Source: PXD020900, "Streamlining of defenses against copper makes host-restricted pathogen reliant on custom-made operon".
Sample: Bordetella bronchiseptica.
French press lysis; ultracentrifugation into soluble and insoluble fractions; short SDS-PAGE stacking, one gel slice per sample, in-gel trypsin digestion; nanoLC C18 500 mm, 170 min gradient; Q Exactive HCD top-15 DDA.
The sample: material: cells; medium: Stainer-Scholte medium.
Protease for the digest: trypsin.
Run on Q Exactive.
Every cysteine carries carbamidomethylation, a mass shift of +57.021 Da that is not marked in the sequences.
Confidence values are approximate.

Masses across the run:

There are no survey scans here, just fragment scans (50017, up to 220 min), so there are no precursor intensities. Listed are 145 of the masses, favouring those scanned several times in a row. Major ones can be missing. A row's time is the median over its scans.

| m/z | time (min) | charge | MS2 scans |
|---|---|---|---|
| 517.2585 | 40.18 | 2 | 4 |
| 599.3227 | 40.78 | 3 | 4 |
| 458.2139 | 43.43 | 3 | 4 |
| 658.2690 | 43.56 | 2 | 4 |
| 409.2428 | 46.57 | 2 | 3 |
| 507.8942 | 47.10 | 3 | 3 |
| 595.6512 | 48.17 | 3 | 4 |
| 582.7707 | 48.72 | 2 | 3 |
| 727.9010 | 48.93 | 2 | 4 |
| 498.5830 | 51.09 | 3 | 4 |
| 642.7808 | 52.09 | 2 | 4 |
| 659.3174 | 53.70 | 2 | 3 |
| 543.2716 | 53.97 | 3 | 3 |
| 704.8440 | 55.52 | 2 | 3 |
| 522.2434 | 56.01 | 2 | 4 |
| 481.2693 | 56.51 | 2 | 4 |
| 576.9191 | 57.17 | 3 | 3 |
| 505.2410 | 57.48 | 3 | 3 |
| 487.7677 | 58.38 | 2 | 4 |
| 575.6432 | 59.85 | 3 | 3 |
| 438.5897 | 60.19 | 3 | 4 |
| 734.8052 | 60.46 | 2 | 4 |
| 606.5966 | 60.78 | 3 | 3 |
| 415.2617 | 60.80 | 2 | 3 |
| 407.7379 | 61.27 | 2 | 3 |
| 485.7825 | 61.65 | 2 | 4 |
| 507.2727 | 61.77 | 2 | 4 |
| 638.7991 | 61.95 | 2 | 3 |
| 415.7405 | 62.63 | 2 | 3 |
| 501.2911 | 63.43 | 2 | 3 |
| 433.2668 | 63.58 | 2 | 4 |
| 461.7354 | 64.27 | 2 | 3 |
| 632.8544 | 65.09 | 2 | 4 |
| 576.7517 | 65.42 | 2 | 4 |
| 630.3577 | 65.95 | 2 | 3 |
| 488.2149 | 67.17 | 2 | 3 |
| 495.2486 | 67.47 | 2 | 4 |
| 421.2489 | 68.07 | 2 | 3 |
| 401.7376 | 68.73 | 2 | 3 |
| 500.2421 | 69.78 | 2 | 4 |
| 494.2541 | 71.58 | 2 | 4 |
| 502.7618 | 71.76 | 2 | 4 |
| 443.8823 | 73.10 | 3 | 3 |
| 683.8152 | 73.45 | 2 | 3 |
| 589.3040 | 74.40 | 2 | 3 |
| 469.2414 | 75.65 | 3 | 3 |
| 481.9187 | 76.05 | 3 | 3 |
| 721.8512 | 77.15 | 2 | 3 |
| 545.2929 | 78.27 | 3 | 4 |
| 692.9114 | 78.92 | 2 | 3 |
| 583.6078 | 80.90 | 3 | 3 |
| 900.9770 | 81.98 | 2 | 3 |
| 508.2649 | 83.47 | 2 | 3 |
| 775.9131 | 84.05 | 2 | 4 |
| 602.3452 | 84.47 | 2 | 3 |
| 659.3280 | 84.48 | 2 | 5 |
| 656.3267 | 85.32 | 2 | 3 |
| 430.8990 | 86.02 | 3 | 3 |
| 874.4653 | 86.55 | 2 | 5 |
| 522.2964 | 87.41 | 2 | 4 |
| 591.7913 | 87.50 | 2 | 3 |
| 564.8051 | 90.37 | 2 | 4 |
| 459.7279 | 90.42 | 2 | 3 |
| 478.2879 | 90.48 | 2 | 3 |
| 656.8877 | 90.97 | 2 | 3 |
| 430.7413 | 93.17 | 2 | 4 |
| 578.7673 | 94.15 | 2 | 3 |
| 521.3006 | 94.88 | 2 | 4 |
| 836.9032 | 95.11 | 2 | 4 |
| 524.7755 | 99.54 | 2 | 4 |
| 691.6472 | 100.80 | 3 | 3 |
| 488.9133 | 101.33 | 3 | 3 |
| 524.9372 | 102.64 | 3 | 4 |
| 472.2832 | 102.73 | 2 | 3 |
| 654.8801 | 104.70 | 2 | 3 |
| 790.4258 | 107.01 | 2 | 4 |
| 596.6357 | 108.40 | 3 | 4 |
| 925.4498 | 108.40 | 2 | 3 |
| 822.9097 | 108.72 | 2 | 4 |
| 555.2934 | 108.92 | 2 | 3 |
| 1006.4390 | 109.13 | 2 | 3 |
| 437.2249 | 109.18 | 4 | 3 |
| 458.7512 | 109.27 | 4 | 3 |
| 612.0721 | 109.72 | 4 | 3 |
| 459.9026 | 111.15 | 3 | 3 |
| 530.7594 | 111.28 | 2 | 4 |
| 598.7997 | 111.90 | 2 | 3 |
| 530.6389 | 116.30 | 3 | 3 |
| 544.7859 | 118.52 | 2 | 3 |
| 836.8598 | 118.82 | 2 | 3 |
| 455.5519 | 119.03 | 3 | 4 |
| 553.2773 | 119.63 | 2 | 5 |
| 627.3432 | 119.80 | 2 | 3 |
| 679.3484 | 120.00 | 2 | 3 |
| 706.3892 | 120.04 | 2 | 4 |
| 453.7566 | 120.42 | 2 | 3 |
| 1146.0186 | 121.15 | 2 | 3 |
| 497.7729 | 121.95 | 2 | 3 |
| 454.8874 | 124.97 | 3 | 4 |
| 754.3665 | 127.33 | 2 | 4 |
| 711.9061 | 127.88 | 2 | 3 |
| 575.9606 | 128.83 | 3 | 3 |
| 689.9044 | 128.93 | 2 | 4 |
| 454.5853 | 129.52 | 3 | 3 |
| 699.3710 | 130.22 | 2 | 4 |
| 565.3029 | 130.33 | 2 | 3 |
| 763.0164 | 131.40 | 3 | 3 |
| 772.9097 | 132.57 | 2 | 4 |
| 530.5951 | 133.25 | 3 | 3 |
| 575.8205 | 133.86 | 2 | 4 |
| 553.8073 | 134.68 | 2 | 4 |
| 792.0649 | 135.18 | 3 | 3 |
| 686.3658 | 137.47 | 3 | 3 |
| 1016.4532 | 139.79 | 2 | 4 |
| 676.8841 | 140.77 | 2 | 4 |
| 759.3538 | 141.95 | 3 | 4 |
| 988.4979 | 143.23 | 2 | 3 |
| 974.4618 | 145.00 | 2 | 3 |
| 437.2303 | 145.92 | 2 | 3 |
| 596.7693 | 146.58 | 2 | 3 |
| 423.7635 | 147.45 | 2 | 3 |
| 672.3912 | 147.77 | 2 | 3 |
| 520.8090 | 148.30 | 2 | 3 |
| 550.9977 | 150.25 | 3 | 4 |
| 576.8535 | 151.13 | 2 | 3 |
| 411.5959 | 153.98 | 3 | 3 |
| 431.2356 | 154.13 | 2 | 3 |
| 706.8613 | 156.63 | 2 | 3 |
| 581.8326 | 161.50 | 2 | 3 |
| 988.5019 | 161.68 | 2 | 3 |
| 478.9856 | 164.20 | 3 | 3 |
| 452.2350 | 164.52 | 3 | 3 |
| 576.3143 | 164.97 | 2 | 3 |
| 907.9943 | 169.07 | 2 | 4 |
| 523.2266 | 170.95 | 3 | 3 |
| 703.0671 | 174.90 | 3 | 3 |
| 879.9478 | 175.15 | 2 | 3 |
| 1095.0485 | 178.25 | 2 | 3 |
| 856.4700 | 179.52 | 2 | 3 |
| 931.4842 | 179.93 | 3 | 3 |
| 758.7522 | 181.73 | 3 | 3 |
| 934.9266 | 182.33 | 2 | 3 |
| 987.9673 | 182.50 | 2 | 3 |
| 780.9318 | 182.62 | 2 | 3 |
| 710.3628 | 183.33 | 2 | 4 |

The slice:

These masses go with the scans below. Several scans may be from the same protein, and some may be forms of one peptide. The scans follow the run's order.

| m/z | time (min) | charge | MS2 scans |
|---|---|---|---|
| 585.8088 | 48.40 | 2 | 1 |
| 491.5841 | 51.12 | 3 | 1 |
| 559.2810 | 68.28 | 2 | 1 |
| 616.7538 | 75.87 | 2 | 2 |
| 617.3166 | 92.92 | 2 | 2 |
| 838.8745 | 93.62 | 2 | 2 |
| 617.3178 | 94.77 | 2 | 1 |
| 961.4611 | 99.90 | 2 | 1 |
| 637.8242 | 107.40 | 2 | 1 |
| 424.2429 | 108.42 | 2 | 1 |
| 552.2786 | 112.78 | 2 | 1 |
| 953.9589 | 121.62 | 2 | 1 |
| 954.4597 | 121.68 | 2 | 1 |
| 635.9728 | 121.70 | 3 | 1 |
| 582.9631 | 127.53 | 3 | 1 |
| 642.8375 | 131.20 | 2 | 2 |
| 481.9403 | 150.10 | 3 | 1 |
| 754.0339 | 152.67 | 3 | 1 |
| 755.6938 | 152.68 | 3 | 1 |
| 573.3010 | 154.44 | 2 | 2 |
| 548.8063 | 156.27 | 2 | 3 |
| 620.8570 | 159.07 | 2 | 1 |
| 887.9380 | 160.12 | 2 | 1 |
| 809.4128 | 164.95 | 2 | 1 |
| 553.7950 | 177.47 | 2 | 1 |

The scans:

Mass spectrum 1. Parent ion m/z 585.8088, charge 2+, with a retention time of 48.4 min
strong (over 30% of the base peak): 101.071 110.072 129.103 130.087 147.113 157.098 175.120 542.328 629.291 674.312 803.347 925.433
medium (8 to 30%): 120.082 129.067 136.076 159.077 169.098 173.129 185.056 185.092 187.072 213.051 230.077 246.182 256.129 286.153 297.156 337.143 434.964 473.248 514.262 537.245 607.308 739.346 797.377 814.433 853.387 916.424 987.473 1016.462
Ranked matches:
1. ERIDDPAQVK | 99%
Protein: Signal recognition particle receptor FtsY (ftsY, A0ABR4RGF7)
Fragment assignments: b5 (629.291) | y1-H2O (129.103) | y1 (147.113) | y1-NH3 (130.087) | imm(Q) (101.071) | b8 (925.433) | y5 (542.328) | b7 (797.377) | y2 (246.182) | int PAQ (297.156) | b4 (514.262) | b2 (286.153)

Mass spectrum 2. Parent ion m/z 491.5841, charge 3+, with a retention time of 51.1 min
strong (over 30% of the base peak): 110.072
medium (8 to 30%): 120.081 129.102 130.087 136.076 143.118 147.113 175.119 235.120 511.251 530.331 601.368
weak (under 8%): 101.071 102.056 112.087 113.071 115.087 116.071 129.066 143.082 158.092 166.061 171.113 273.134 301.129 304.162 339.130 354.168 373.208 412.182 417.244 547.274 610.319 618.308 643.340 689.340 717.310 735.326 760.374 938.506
Ranked matches:
1. HPHYAEHALLER | 99%
Protein: Glutamate dehydrogenase (L490_4359, A0ABR4RMG0)
Fragment assignments: imm(H) (110.072) | y1 (175.119) | b2 (235.120) | y5 (601.368) | imm(Y) (136.076) | y4 (530.331) | b3-H2O (354.168) | imm(E) (102.056) | int HY (301.129) | y8 (938.506) | y1-NH3 (158.092) | imm(R-NH3) (112.087) | int HY-CO (273.134) | y3 (417.244) | y2 (304.162) | b6-H2O (717.310) | b6 (735.326)

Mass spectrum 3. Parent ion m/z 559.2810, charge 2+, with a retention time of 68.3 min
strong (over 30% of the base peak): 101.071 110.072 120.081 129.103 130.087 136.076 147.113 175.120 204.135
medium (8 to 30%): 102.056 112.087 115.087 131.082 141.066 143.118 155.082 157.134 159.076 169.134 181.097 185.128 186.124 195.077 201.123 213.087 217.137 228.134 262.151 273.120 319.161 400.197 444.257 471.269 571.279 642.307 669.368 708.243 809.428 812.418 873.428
Ranked matches:
1. SAFGIAHQMR | 99%
Protein: Regulator (SIS family) (BB3222, A0A0H3LUW4)
Fragment assignments: imm(H) (110.072) | imm(F) (120.081) | y1 (175.120) | imm(Q) (101.071) | y5 (642.307) | b8 (812.418) | b2 (159.076) | imm(R-NH3) (112.087) | a2 (131.082) | y4 (571.279) | b2-H2O (141.066)

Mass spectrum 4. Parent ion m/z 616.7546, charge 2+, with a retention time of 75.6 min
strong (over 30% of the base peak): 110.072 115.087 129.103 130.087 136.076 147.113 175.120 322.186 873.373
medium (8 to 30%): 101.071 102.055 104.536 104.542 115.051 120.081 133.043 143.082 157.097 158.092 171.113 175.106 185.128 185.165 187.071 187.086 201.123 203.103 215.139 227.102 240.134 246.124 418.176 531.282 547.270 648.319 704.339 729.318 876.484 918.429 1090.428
Ranked matches:
1. AAGCGSYEDFR | 99%
Protein: Regulator (SIS family) (BB3222, A0A0H3LUW4)
Fragment assignments: y1 (175.120) | y2 (322.186) | imm(Y) (136.076) | a2 (115.087) | y7 (873.373) | b2 (143.082) | imm(C(cam)) (133.043) | imm(F) (120.081) | imm(E) (102.055) | y5 (729.318) | y9 (1090.428) | y1-NH3 (158.092)

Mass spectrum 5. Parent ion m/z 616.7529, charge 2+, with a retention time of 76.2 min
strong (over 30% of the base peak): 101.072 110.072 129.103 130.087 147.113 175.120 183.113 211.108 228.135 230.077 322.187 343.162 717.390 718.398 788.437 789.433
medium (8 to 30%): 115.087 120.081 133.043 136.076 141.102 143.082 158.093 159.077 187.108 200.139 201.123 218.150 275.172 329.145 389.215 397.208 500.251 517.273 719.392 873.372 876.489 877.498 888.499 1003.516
Same precursor as scan 4. Shared peaks include scan 4's b2, y1, y2 and y7.
Ranked matches:
1. AAGCGSYEDFR | 90%
Protein: Regulator (SIS family) (BB3222, A0A0H3LUW4)
Fragment assignments: y1 (175.120) | y2 (322.187) | y7 (873.372) | imm(Y) (136.076) | imm(C(cam)) (133.043) | a2 (115.087) | b2 (143.082) | imm(F) (120.081) | y1-NH3 (158.093)
Likely also present: INDVASLQNGAK [z=2] - y1 (147.113) | y2 (218.150) | b2 (228.135) | y3 (275.172) | b3 (343.162) | y4 (389.215) | y5 (517.273) | y7 (717.390)

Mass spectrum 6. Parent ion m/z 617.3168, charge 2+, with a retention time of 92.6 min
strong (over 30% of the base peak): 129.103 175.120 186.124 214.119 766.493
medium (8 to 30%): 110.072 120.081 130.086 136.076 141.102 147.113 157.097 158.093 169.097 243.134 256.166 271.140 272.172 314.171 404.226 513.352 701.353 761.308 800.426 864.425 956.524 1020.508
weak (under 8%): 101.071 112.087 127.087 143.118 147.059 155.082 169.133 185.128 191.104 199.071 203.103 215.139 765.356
Ranked matches:
1. NVGVVM(+15.99)VDTAGR | 99%
Protein: Signal recognition particle receptor FtsY (ftsY, A0ABR4RGF7)
Fragment assignments: a2 (186.124) | b2 (214.119) | y1 (175.120) | b3 (271.140) | y4 (404.226) | y8-CH4SO (800.426) | y10 (1020.508) | y7-CH4SO (701.353) | y1-NH3 (158.093) | y8 (864.425) | int VGV (256.166) | y7 (765.356) | imm(R-NH3) (112.087)

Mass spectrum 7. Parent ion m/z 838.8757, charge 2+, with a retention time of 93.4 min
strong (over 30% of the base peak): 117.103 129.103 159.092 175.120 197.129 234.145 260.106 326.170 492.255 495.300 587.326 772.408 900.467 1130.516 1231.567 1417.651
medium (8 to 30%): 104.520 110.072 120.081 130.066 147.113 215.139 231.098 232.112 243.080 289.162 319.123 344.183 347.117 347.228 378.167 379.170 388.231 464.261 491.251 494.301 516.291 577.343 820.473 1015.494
Ranked matches:
1. VCWTDDQGQAQVNR | 99%
Protein: Glutamate dehydrogenase (L490_4359, A0ABR4RMG0)
Fragment assignments: b2 (260.106) | imm(W) (159.092) | y11 (1231.567) | y8 (900.467) | y7 (772.408) | y10 (1130.516) | y5 (587.326) | y1 (175.120) | y12 (1417.651) | y2 (289.162) | y3 (388.231) | y4 (516.291) | y9 (1015.494) | a2 (232.112) | int CW-CO (319.123) | int CW (347.117)

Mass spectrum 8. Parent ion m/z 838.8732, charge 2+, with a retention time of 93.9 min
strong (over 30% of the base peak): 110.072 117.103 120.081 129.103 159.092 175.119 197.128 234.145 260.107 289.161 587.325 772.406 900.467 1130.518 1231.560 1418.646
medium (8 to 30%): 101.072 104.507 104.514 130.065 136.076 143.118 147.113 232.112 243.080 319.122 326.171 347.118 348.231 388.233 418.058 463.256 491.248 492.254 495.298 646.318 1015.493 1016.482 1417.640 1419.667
The same precursor as scan 7. Recurring here: that scan's y3, y5, y7, y8, y9, y10, y11 and y12.
Ranked matches:
1. VCWTDDQGQAQVNR | 99%
Protein: Glutamate dehydrogenase (L490_4359, A0ABR4RMG0)
Fragment assignments: b2 (260.107) | imm(W) (159.092) | y1 (175.119) | y11 (1231.560) | y7 (772.406) | y12 isotope (1418.646) | y8 (900.467) | y10 (1130.518) | y5 (587.325) | y2 (289.161) | y9 (1015.493) | y12 (1417.640) | int CW-CO (319.122) | y3 (388.233) | a2 (232.112) | imm(Q) (101.072) | int CW (347.118)

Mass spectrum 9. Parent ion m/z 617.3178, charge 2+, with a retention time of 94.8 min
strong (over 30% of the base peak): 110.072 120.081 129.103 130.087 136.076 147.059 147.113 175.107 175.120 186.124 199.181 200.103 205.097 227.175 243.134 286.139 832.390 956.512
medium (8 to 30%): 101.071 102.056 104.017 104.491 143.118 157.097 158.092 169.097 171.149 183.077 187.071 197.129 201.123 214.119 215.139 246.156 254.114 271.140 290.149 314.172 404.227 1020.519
The same precursor as scan 6, but 2 min later. Recurring here: that scan's b2, b3, y1, y4 and y10.
Ranked matches:
1. NVGVVM(+15.99)VDTAGR | 90%
Protein: Signal recognition particle receptor FtsY (ftsY, A0ABR4RGF7)
Fragment assignments: y1 (175.120) | a2 (186.124) | b2 (214.119) | y10 (1020.519) | b3 (271.140) | b3-NH3 (254.114) | y1-NH3 (158.092) | y4 (404.227)

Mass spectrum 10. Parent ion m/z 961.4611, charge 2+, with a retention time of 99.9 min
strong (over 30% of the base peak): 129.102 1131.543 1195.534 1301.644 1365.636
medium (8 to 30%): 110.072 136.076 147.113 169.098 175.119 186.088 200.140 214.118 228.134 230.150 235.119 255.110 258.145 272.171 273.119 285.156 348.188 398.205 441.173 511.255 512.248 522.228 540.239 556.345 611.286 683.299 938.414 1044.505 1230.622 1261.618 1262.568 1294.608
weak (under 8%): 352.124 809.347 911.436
Ranked matches:
1. ASNAGGVAVSGLEM(+15.99)SQNSAR | 90%
Protein: Glutamate dehydrogenase (L490_4359, A0ABR4RMG0)
Fragment assignments: y11 (1195.534) | y11-CH4SO (1131.543) | y13-CH4SO (1301.644) | y13 (1365.636) | y1 (175.119) | b3 (273.119) | y12 (1294.608) | b7-NH3 (540.239) | b8-NH3 (611.286) | y10-CH4SO (1044.505) | int AGGV (285.156) | int AGG (186.088) | b6-NH3 (441.173) | int GVA (228.134) | int GGV (214.118) | b3-H2O (255.110) | int AVS (258.145) | y7 (809.347)

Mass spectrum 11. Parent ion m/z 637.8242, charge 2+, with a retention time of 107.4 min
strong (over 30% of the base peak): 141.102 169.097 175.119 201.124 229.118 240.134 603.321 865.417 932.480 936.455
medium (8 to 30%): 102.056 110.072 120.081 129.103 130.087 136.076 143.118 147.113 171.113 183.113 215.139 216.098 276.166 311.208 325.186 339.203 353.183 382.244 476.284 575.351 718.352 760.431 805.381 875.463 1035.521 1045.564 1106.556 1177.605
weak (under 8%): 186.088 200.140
Ranked matches:
1. PAAVAFDSVNAGR | 99%
Protein: Signal recognition particle receptor FtsY (ftsY, A0ABR4RGF7)
Fragment assignments: b3 (240.134) | b2 (169.097) | a2 (141.102) | y9 (936.455) | y6 (603.321) | y8 (865.417) | y1 (175.119) | a4 (311.208) | y7 (718.352) | y11 (1106.556) | y10 (1035.521) | int AV-CO (143.118) | b4 (339.203) | imm(F) (120.081) | int AV (171.113) | y12 (1177.605) | int NA (186.088)

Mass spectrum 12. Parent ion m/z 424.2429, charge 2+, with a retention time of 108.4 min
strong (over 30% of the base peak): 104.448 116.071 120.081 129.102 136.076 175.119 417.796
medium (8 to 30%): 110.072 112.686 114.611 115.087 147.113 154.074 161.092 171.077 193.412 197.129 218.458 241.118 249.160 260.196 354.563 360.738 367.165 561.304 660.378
Ranked matches:
1. KASWLSR | 90%
Protein: Signal recognition particle receptor FtsY (ftsY, A0ABR4RGF7)
Fragment assignments: y1 (175.119) | y4 (561.304)

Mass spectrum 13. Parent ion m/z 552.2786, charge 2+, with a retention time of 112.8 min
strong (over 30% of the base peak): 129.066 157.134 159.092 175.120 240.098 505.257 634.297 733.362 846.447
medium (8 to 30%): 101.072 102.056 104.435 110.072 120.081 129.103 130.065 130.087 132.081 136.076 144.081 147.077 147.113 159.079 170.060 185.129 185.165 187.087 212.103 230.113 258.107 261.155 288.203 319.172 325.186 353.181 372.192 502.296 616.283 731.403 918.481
Ranked matches:
1. EQLVEWGSR | 99%
Protein: Signal recognition particle receptor FtsY (ftsY, A0ABR4RGF7)
Fragment assignments: imm(W) (159.092) | y5 (634.297) | b2-H2O (240.098) | y7 (846.447) | y6 (733.362) | y4 (505.257) | y1 (175.120) | b2 (258.107) | a1 (102.056) | b3-H2O (353.181) | a2 (230.113) | y3 (319.172) | imm(Q) (101.072) | y5-H2O (616.283)

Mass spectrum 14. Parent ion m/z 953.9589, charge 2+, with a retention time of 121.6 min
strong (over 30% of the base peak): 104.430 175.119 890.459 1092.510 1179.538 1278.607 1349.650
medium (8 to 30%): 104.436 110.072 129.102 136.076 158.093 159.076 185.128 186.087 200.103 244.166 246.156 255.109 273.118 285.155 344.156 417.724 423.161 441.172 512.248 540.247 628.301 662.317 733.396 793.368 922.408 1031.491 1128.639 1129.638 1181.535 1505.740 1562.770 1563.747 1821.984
Ranked matches:
1. ASNAGGVAVSGLEMSQNSAR via the M+1 peak | 99%
Protein: Glutamate dehydrogenase (L490_4359, A0ABR4RMG0)
Fragment assignments: y11 (1179.538) | y13 (1349.650) | y1 (175.119) | y12 (1278.607) | y10 (1092.510) | b3 (273.118) | y8 (922.408) | y16 (1562.770) | b4 (344.156) | b7-NH3 (540.247) | int NA (186.087) | b6-NH3 (441.172) | y15 (1505.740) | y7 (793.368) | y6 (662.317) | b3-H2O (255.109) | y2 (246.156) | b2 (159.076) | y1-NH3 (158.093) | b8 (628.301) | int AGGV (285.155)

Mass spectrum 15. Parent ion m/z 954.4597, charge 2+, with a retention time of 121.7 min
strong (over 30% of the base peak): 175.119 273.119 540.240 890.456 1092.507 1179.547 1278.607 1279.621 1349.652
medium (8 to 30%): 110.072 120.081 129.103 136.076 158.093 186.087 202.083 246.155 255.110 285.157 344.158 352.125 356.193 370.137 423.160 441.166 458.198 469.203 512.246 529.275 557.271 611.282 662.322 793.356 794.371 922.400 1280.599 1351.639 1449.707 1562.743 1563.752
Ranked matches:
1. ASNAGGVAVSGLEMSQNSAR via the M+2 peak | 99%
Protein: Glutamate dehydrogenase (L490_4359, A0ABR4RMG0)
Fragment assignments: y11 (1179.547) | y13 (1349.652) | y1 (175.119) | y12 isotope (1279.621) | b7-NH3 (540.240) | y12 (1278.607) | y10 (1092.507) | b3 (273.119) | y7 (793.356) | y16 isotope (1563.752) | int AGGV (285.157) | b7 (557.271) | b8-NH3 (611.282) | y6 (662.322) | b6 (458.198) | int NA (186.087) | b4 (344.158) | b6-NH3 (441.166) | y1-NH3 (158.093) | a7 (529.275) | int SN (202.083) | y8 (922.400) | b3-H2O (255.110) | y2 (246.155) | y16 (1562.743)

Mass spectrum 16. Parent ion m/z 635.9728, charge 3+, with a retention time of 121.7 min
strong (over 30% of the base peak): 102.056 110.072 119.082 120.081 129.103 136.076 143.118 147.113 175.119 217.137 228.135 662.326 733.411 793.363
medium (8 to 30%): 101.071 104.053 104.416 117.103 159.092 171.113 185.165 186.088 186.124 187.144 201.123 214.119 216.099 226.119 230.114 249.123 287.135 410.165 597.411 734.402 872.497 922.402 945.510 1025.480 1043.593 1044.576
Ranked matches:
1. ASNAGGVAVSGLEMSQNSAR | 60%
Protein: Glutamate dehydrogenase (L490_4359, A0ABR4RMG0), if the peptide is right
Fragment assignments: y1 (175.119) | y7 (793.363) | imm(E) (102.056) | y6 (662.326) | imm(Q) (101.071) | imm(M) (104.053) | y8 (922.402)

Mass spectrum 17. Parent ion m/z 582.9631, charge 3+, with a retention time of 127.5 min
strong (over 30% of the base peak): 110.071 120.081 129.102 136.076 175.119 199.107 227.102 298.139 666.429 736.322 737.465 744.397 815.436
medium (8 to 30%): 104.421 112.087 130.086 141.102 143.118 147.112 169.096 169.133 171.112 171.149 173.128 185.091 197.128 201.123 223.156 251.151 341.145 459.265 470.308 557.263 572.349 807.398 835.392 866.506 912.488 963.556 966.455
Ranked matches:
1. HLGPDTDVPAGDIGVGAR | 90%
Protein: Glutamate dehydrogenase (L490_4359, A0ABR4RMG0)
Fragment assignments: imm(H) (110.071) | y1 (175.119) | b7 (736.322) | y9 (815.436) | y8 (744.397) | y10 (912.488) | y5 (459.265) | y6 (572.349) | b2 (251.151) | b8 (835.392) | a8 (807.398) | int PAGD (341.145) | imm(R-NH3) (112.087) | a2 (223.156)
Likely also present: ISPEAPVPVVR [z=2] - b2 (201.123) | y4 (470.308) | y6 (666.429) | y7 (737.465) | y8 (866.506) | y9 (963.556)

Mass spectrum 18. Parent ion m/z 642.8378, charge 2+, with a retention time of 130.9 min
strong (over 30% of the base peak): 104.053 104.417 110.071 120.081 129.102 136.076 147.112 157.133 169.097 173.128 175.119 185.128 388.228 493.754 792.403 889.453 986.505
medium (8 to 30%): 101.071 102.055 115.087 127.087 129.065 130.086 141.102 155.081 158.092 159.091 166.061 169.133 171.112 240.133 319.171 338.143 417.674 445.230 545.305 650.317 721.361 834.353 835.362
Ranked matches:
1. ALNPPAAFDAAAR | 99%
Protein: Regulator (SIS family) (BB3222, A0A0H3LUW4)
Fragment assignments: y9 (889.453) | a2 (157.133) | y10 (986.505) | y1 (175.119) | y10^2+ (493.754) | imm(F) (120.081) | b2 (185.128) | y4 (388.228) | y8 (792.403) | int PA (169.097) | y9^2+ (445.230) | y6 (650.317) | int PA-CO (141.102) | y7 (721.361) | y1-NH3 (158.092) | int PAA (240.133)

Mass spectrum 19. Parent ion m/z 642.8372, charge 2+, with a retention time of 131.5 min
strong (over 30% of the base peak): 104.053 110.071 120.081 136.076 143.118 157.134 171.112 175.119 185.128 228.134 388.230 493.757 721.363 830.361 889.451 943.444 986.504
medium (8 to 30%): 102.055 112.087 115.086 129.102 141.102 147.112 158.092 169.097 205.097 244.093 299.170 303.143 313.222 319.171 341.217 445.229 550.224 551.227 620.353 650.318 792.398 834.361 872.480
Same precursor as scan 18. Shared peaks include scan 18's y1, y4, y7, y8, y9, y9^2+, y10 and y10^2+.
Ranked matches:
1. ALNPPAAFDAAAR | 99%
Protein: Regulator (SIS family) (BB3222, A0A0H3LUW4)
Fragment assignments: y1 (175.119) | y9 (889.451) | y10^2+ (493.757) | imm(F) (120.081) | a2 (157.134) | int LN (228.134) | y10 (986.504) | b2 (185.128) | y7 (721.363) | y4 (388.230) | int PA (169.097) | y8 (792.398) | y9^2+ (445.229) | b3 (299.170) | y1-NH3 (158.092) | int PA-CO (141.102) | imm(R-NH3) (112.087)

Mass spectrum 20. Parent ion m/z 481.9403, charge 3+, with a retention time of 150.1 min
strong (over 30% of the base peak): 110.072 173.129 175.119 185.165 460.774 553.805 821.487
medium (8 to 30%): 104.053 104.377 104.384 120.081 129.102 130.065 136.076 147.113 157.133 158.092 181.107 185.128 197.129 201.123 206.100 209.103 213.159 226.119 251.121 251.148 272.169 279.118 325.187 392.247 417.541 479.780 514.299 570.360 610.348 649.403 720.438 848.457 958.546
Ranked matches:
1. (-17.03)-QLLADHLRPLER | 99%
Protein: Signal recognition particle receptor FtsY (ftsY, A0ABR4RGF7)
Fragment assignments: imm(H) (110.072) | y1 (175.119) | y7^2+ (460.774) | y9^2+ (553.805) | a2 (197.129) | y4 (514.299) | y1-NH3 (158.092) | y10^2+ (610.348) | y6^2+ (392.247)
Likely also present: VLSLAHTAVLVYR [z=3] - b2 (213.159) | y5 (649.403) | y6 (720.438) | y7 (821.487) | y8 (958.546)

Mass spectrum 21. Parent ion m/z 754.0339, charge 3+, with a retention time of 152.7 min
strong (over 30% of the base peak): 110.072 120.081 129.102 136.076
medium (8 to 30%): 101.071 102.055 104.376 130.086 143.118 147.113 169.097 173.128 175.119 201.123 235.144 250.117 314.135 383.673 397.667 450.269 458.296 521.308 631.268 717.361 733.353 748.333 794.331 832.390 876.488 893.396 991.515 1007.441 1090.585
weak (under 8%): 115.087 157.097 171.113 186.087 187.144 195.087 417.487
Ranked matches:
1. HGHGAGNYVNYVDGANIAGFVK | 99%
Protein: Glutamate dehydrogenase (L490_4359, A0ABR4RMG0)
Fragment assignments: imm(Y) (136.076) | y1-H2O (129.102) | imm(F) (120.081) | imm(H) (110.072) | y10 (991.515) | b8 (794.331) | y1 (147.113) | b7 (631.268) | b10 (1007.441) | y9 (876.488) | y4 (450.269) | y11 (1090.585) | y1-NH3 (130.086) | y5 (521.308) | b8^2+ (397.667) | b3-H2O (314.135) | b9 (893.396) | b2 (195.087) | int AN (186.087)

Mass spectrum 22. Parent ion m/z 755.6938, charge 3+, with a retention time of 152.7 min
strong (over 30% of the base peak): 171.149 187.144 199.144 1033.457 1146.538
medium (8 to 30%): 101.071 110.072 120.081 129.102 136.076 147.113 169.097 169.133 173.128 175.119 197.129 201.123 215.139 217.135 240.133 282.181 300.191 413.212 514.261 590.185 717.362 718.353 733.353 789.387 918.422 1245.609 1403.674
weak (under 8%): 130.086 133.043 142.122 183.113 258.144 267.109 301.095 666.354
Ranked matches:
1. VVTISDSCGTVIDEAGFTHEK | 99%
Protein: Glutamate dehydrogenase (L490_4359, A0ABR4RMG0)
Fragment assignments: a2 (171.149) | int TI-CO (187.144) | b2 (199.144) | y9 (1033.457) | y10 (1146.538) | b3-H2O (282.181) | imm(H) (110.072) | y1-H2O (129.102) | b3 (300.191) | y6 (718.353) | int TI (215.139) | y3 (413.212) | y7 (789.387) | y8 (918.422) | imm(F) (120.081) | int VT (201.123) | y4 (514.261) | y1 (147.113) | y11 (1245.609) | int TI-H2O (197.129) | int VT-CO (173.128) | y13 (1403.674) | y1-NH3 (130.086) | y2-H2O (258.144) | imm(C(cam)) (133.043) | int VT-H2O (183.113) | int HE (267.109)

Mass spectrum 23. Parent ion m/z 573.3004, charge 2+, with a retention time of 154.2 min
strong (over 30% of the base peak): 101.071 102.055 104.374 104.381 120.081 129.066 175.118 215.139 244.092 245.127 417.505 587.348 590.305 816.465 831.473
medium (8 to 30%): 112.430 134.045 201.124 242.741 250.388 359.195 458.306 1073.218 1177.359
Ranked matches:
1. GADAPFEVLAR | 99%
Protein: Methyladenine glycosylase (L490_3966, A0ABR4RAJ3)
Fragment assignments: y7 (831.473) | b3 (244.092) | y1 (175.118) | imm(F) (120.081) | imm(E) (102.055) | b2 (129.066) | a2 (101.071) | y5 (587.348) | int PF (245.127) | y4 (458.306) | y6-NH3^2+ (359.195)

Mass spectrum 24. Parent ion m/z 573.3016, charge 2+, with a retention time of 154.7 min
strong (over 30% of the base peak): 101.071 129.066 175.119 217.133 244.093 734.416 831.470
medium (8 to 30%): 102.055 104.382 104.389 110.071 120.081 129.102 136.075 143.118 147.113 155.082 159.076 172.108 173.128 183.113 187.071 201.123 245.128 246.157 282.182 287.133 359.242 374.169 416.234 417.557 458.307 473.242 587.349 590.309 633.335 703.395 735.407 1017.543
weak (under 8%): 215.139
The same precursor as scan 23. Shared peaks include scan 23's b2, b3, y1, y4, y5 and y7.
Ranked matches:
1. GADAPFEVLAR | 99%
Protein: Methyladenine glycosylase (L490_3966, A0ABR4RAJ3)
Fragment assignments: y7 (831.470) | b3 (244.093) | b2 (129.066) | a2 (101.071) | y1 (175.119) | y6 (734.416) | int PF-CO (217.133) | y5 (587.349) | imm(F) (120.081) | int AD-CO (159.076) | int PFE (374.169) | y4 (458.307) | int PFEV (473.242) | imm(E) (102.055) | int PF (245.128) | y9 (1017.543) | y3 (359.242) | int AD (187.071) | y7^2+ (416.234) | y2 (246.157)

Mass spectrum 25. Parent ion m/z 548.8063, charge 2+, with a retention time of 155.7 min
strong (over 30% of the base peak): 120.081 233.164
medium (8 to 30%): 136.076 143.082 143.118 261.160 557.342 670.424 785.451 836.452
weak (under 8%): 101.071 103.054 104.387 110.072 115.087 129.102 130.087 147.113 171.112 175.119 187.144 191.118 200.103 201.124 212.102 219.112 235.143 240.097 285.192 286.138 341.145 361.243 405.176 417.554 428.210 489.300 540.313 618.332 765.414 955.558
Ranked matches:
1. FLAFEQTLK | 99%
Protein: Glutamate dehydrogenase (L490_4359, A0ABR4RMG0)
Fragment assignments: imm(F) (120.081) | a2 (233.164) | y7 (836.452) | b2 (261.160) | y1 (147.113) | y6 (765.414) | y1-H2O (129.102) | y3 (361.243) | int AF-CO (191.118) | int AF (219.112) | int FEQ (405.176) | y1-NH3 (130.087) | y4 (489.300) | imm(Q) (101.071)

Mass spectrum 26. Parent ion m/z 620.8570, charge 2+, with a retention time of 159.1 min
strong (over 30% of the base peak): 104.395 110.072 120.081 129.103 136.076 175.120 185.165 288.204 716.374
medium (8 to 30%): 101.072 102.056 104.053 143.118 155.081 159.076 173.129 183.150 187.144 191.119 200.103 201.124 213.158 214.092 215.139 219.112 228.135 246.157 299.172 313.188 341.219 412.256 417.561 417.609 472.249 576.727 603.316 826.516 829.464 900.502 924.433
Ranked matches:
1. IVQALPFPEAR | 99%
Protein: Chaperone protein CsaA (csaA, A0ABR4RER8)
Fragment assignments: imm(F) (120.081) | y6 (716.374) | y1 (175.120) | a2 (185.165) | b3 (341.219) | imm(Q) (101.072) | int QA (200.103) | imm(E) (102.056) | int VQA (299.172) | y4 (472.249) | y2 (246.157) | int QAL (313.188) | y8 (900.502) | b4 (412.256) | int VQ (228.135) | y7 (829.464) | b2 (213.158)

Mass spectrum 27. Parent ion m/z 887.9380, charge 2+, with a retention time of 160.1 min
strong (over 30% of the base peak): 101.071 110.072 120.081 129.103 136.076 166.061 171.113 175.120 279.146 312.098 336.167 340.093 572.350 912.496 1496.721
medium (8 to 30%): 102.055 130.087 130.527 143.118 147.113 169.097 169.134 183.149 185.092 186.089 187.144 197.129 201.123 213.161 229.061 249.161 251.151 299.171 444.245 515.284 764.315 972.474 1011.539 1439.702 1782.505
Ranked matches:
1. (+27.99)-HLGPDTDVPAGDIGVGAR | 40%
Protein: Glutamate dehydrogenase (L490_4359, A0ABR4RMG0), if the peptide is right
Fragment assignments: b1 (166.061) | imm(H) (110.072) | y10 (912.496) | y1 (175.120) | y6 (572.350) | b3 (336.167) | y16 (1496.721) | b2 (279.146) | int LG (171.113) | a2 (251.151) | y11 (1011.539) | int VP (197.129) | int LG-CO (143.118) | y15 (1439.702) | b7 (764.315) | int PA (169.097) | int VP-CO (169.134)

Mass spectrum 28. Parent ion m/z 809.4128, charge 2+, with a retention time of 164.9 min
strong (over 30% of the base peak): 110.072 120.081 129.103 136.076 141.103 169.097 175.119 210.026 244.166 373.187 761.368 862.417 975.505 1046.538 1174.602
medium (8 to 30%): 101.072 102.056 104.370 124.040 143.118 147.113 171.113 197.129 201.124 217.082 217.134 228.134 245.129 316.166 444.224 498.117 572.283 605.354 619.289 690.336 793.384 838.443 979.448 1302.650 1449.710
Ranked matches:
1. APFQQALTAAGGSGWR | 99%
Protein: Regulator (SIS family) (BB3222, A0A0H3LUW4)
Fragment assignments: imm(F) (120.081) | b2 (169.097) | y9 (862.417) | a2 (141.103) | y1 (175.119) | y11 (1046.538) | y10 (975.505) | y12 (1174.602) | y8 (761.368) | int PFQ (373.187) | imm(Q) (101.072) | y6 (619.289) | y7 (690.336) | int PF (245.129) | y14 (1449.710) | b5 (572.283) | int PF-CO (217.134) | y13 (1302.650) | b3 (316.166) | b4 (444.224)

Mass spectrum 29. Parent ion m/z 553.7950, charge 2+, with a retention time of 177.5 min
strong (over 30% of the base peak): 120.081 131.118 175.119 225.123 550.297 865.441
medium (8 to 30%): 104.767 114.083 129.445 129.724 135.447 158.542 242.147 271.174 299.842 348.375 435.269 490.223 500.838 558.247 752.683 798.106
Ranked matches:
1. LQSLDDFLR | 99%
Protein: Glutamate dehydrogenase (L490_4359, A0ABR4RMG0)
Fragment assignments: y7 (865.441) | imm(F) (120.081) | y1 (175.119) | b2-NH3 (225.123) | y4 (550.297) | y2-NH3 (271.174) | y3 (435.269) | b2 (242.147)

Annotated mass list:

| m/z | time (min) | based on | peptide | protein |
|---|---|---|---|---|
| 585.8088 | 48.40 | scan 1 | ERIDDPAQVK | ftsY |
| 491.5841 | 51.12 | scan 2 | HPHYAEHALLER | Glutamate dehydrogenase (A0ABR4RMG0) |
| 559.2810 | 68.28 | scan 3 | SAFGIAHQMR | Regulator (SIS family) (A0A0H3LUW4) |
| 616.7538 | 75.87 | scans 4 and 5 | AAGCGSYEDFR | Regulator (SIS family) (A0A0H3LUW4) |
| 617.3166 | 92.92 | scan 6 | NVGVVM(+15.99)VDTAGR | ftsY |
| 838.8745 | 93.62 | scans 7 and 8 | VCWTDDQGQAQVNR | Glutamate dehydrogenase (A0ABR4RMG0) |
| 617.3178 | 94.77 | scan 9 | NVGVVM(+15.99)VDTAGR | ftsY |
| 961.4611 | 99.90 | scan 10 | ASNAGGVAVSGLEM(+15.99)SQNSAR | Glutamate dehydrogenase (A0ABR4RMG0) |
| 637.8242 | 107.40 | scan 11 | PAAVAFDSVNAGR | ftsY |
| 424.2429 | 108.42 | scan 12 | KASWLSR | ftsY |
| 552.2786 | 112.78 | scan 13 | EQLVEWGSR | ftsY |
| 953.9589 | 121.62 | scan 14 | ASNAGGVAVSGLEMSQNSAR via the M+1 peak | Glutamate dehydrogenase (A0ABR4RMG0) |
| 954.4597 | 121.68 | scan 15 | ASNAGGVAVSGLEMSQNSAR via the M+2 peak | Glutamate dehydrogenase (A0ABR4RMG0) |
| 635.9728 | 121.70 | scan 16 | ASNAGGVAVSGLEMSQNSAR (uncertain) | Glutamate dehydrogenase (A0ABR4RMG0), if the peptide is right |
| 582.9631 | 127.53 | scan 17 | HLGPDTDVPAGDIGVGAR | Glutamate dehydrogenase (A0ABR4RMG0) |
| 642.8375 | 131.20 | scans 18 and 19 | ALNPPAAFDAAAR | Regulator (SIS family) (A0A0H3LUW4) |
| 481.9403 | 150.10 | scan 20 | (-17.03)-QLLADHLRPLER | ftsY |
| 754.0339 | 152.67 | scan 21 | HGHGAGNYVNYVDGANIAGFVK | Glutamate dehydrogenase (A0ABR4RMG0) |
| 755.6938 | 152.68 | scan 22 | VVTISDSCGTVIDEAGFTHEK | Glutamate dehydrogenase (A0ABR4RMG0) |
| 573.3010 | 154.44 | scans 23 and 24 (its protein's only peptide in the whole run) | GADAPFEVLAR | Methyladenine glycosylase (A0ABR4RAJ3) (rests on one peptide) |
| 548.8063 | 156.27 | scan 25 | FLAFEQTLK | Glutamate dehydrogenase (A0ABR4RMG0) |
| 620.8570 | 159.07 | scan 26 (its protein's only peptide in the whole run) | IVQALPFPEAR | csaA (rests on one peptide) |
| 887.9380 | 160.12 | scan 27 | (+27.99)-HLGPDTDVPAGDIGVGAR (only a guess) | Glutamate dehydrogenase (A0ABR4RMG0), if the peptide is right |
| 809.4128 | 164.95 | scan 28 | APFQQALTAAGGSGWR | Regulator (SIS family) (A0A0H3LUW4) |
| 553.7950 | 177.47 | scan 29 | LQSLDDFLR | Glutamate dehydrogenase (A0ABR4RMG0) |

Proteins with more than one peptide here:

- Scans 1, 6, 9, 11, 12, 13 and 20: 6 peptides of Signal recognition particle receptor FtsY (ftsY, A0ABR4RGF7). These scans cover residues 104-110, 167-176, 181-192, 246-254, 267-279 and 282-293 of its 406 residues.
- Scans 2, 7, 8, 10, 14, 15, 17, 21, 22, 25 and 29: 8 peptides of Glutamate dehydrogenase (L490_4359, A0ABR4RMG0). These scans cover residues 3-11, 41-52, 64-77, 107-115, 156-173, 257-277, 370-389 and 415-436 of its 447 residues. Scans 16 and 27 may belong here too.
- Scans 3, 4, 5, 18, 19 and 28: 4 peptides of Regulator (SIS family) (BB3222, A0A0H3LUW4). These scans cover residues 83-109, 143-155 and 170-179 of its 344 residues.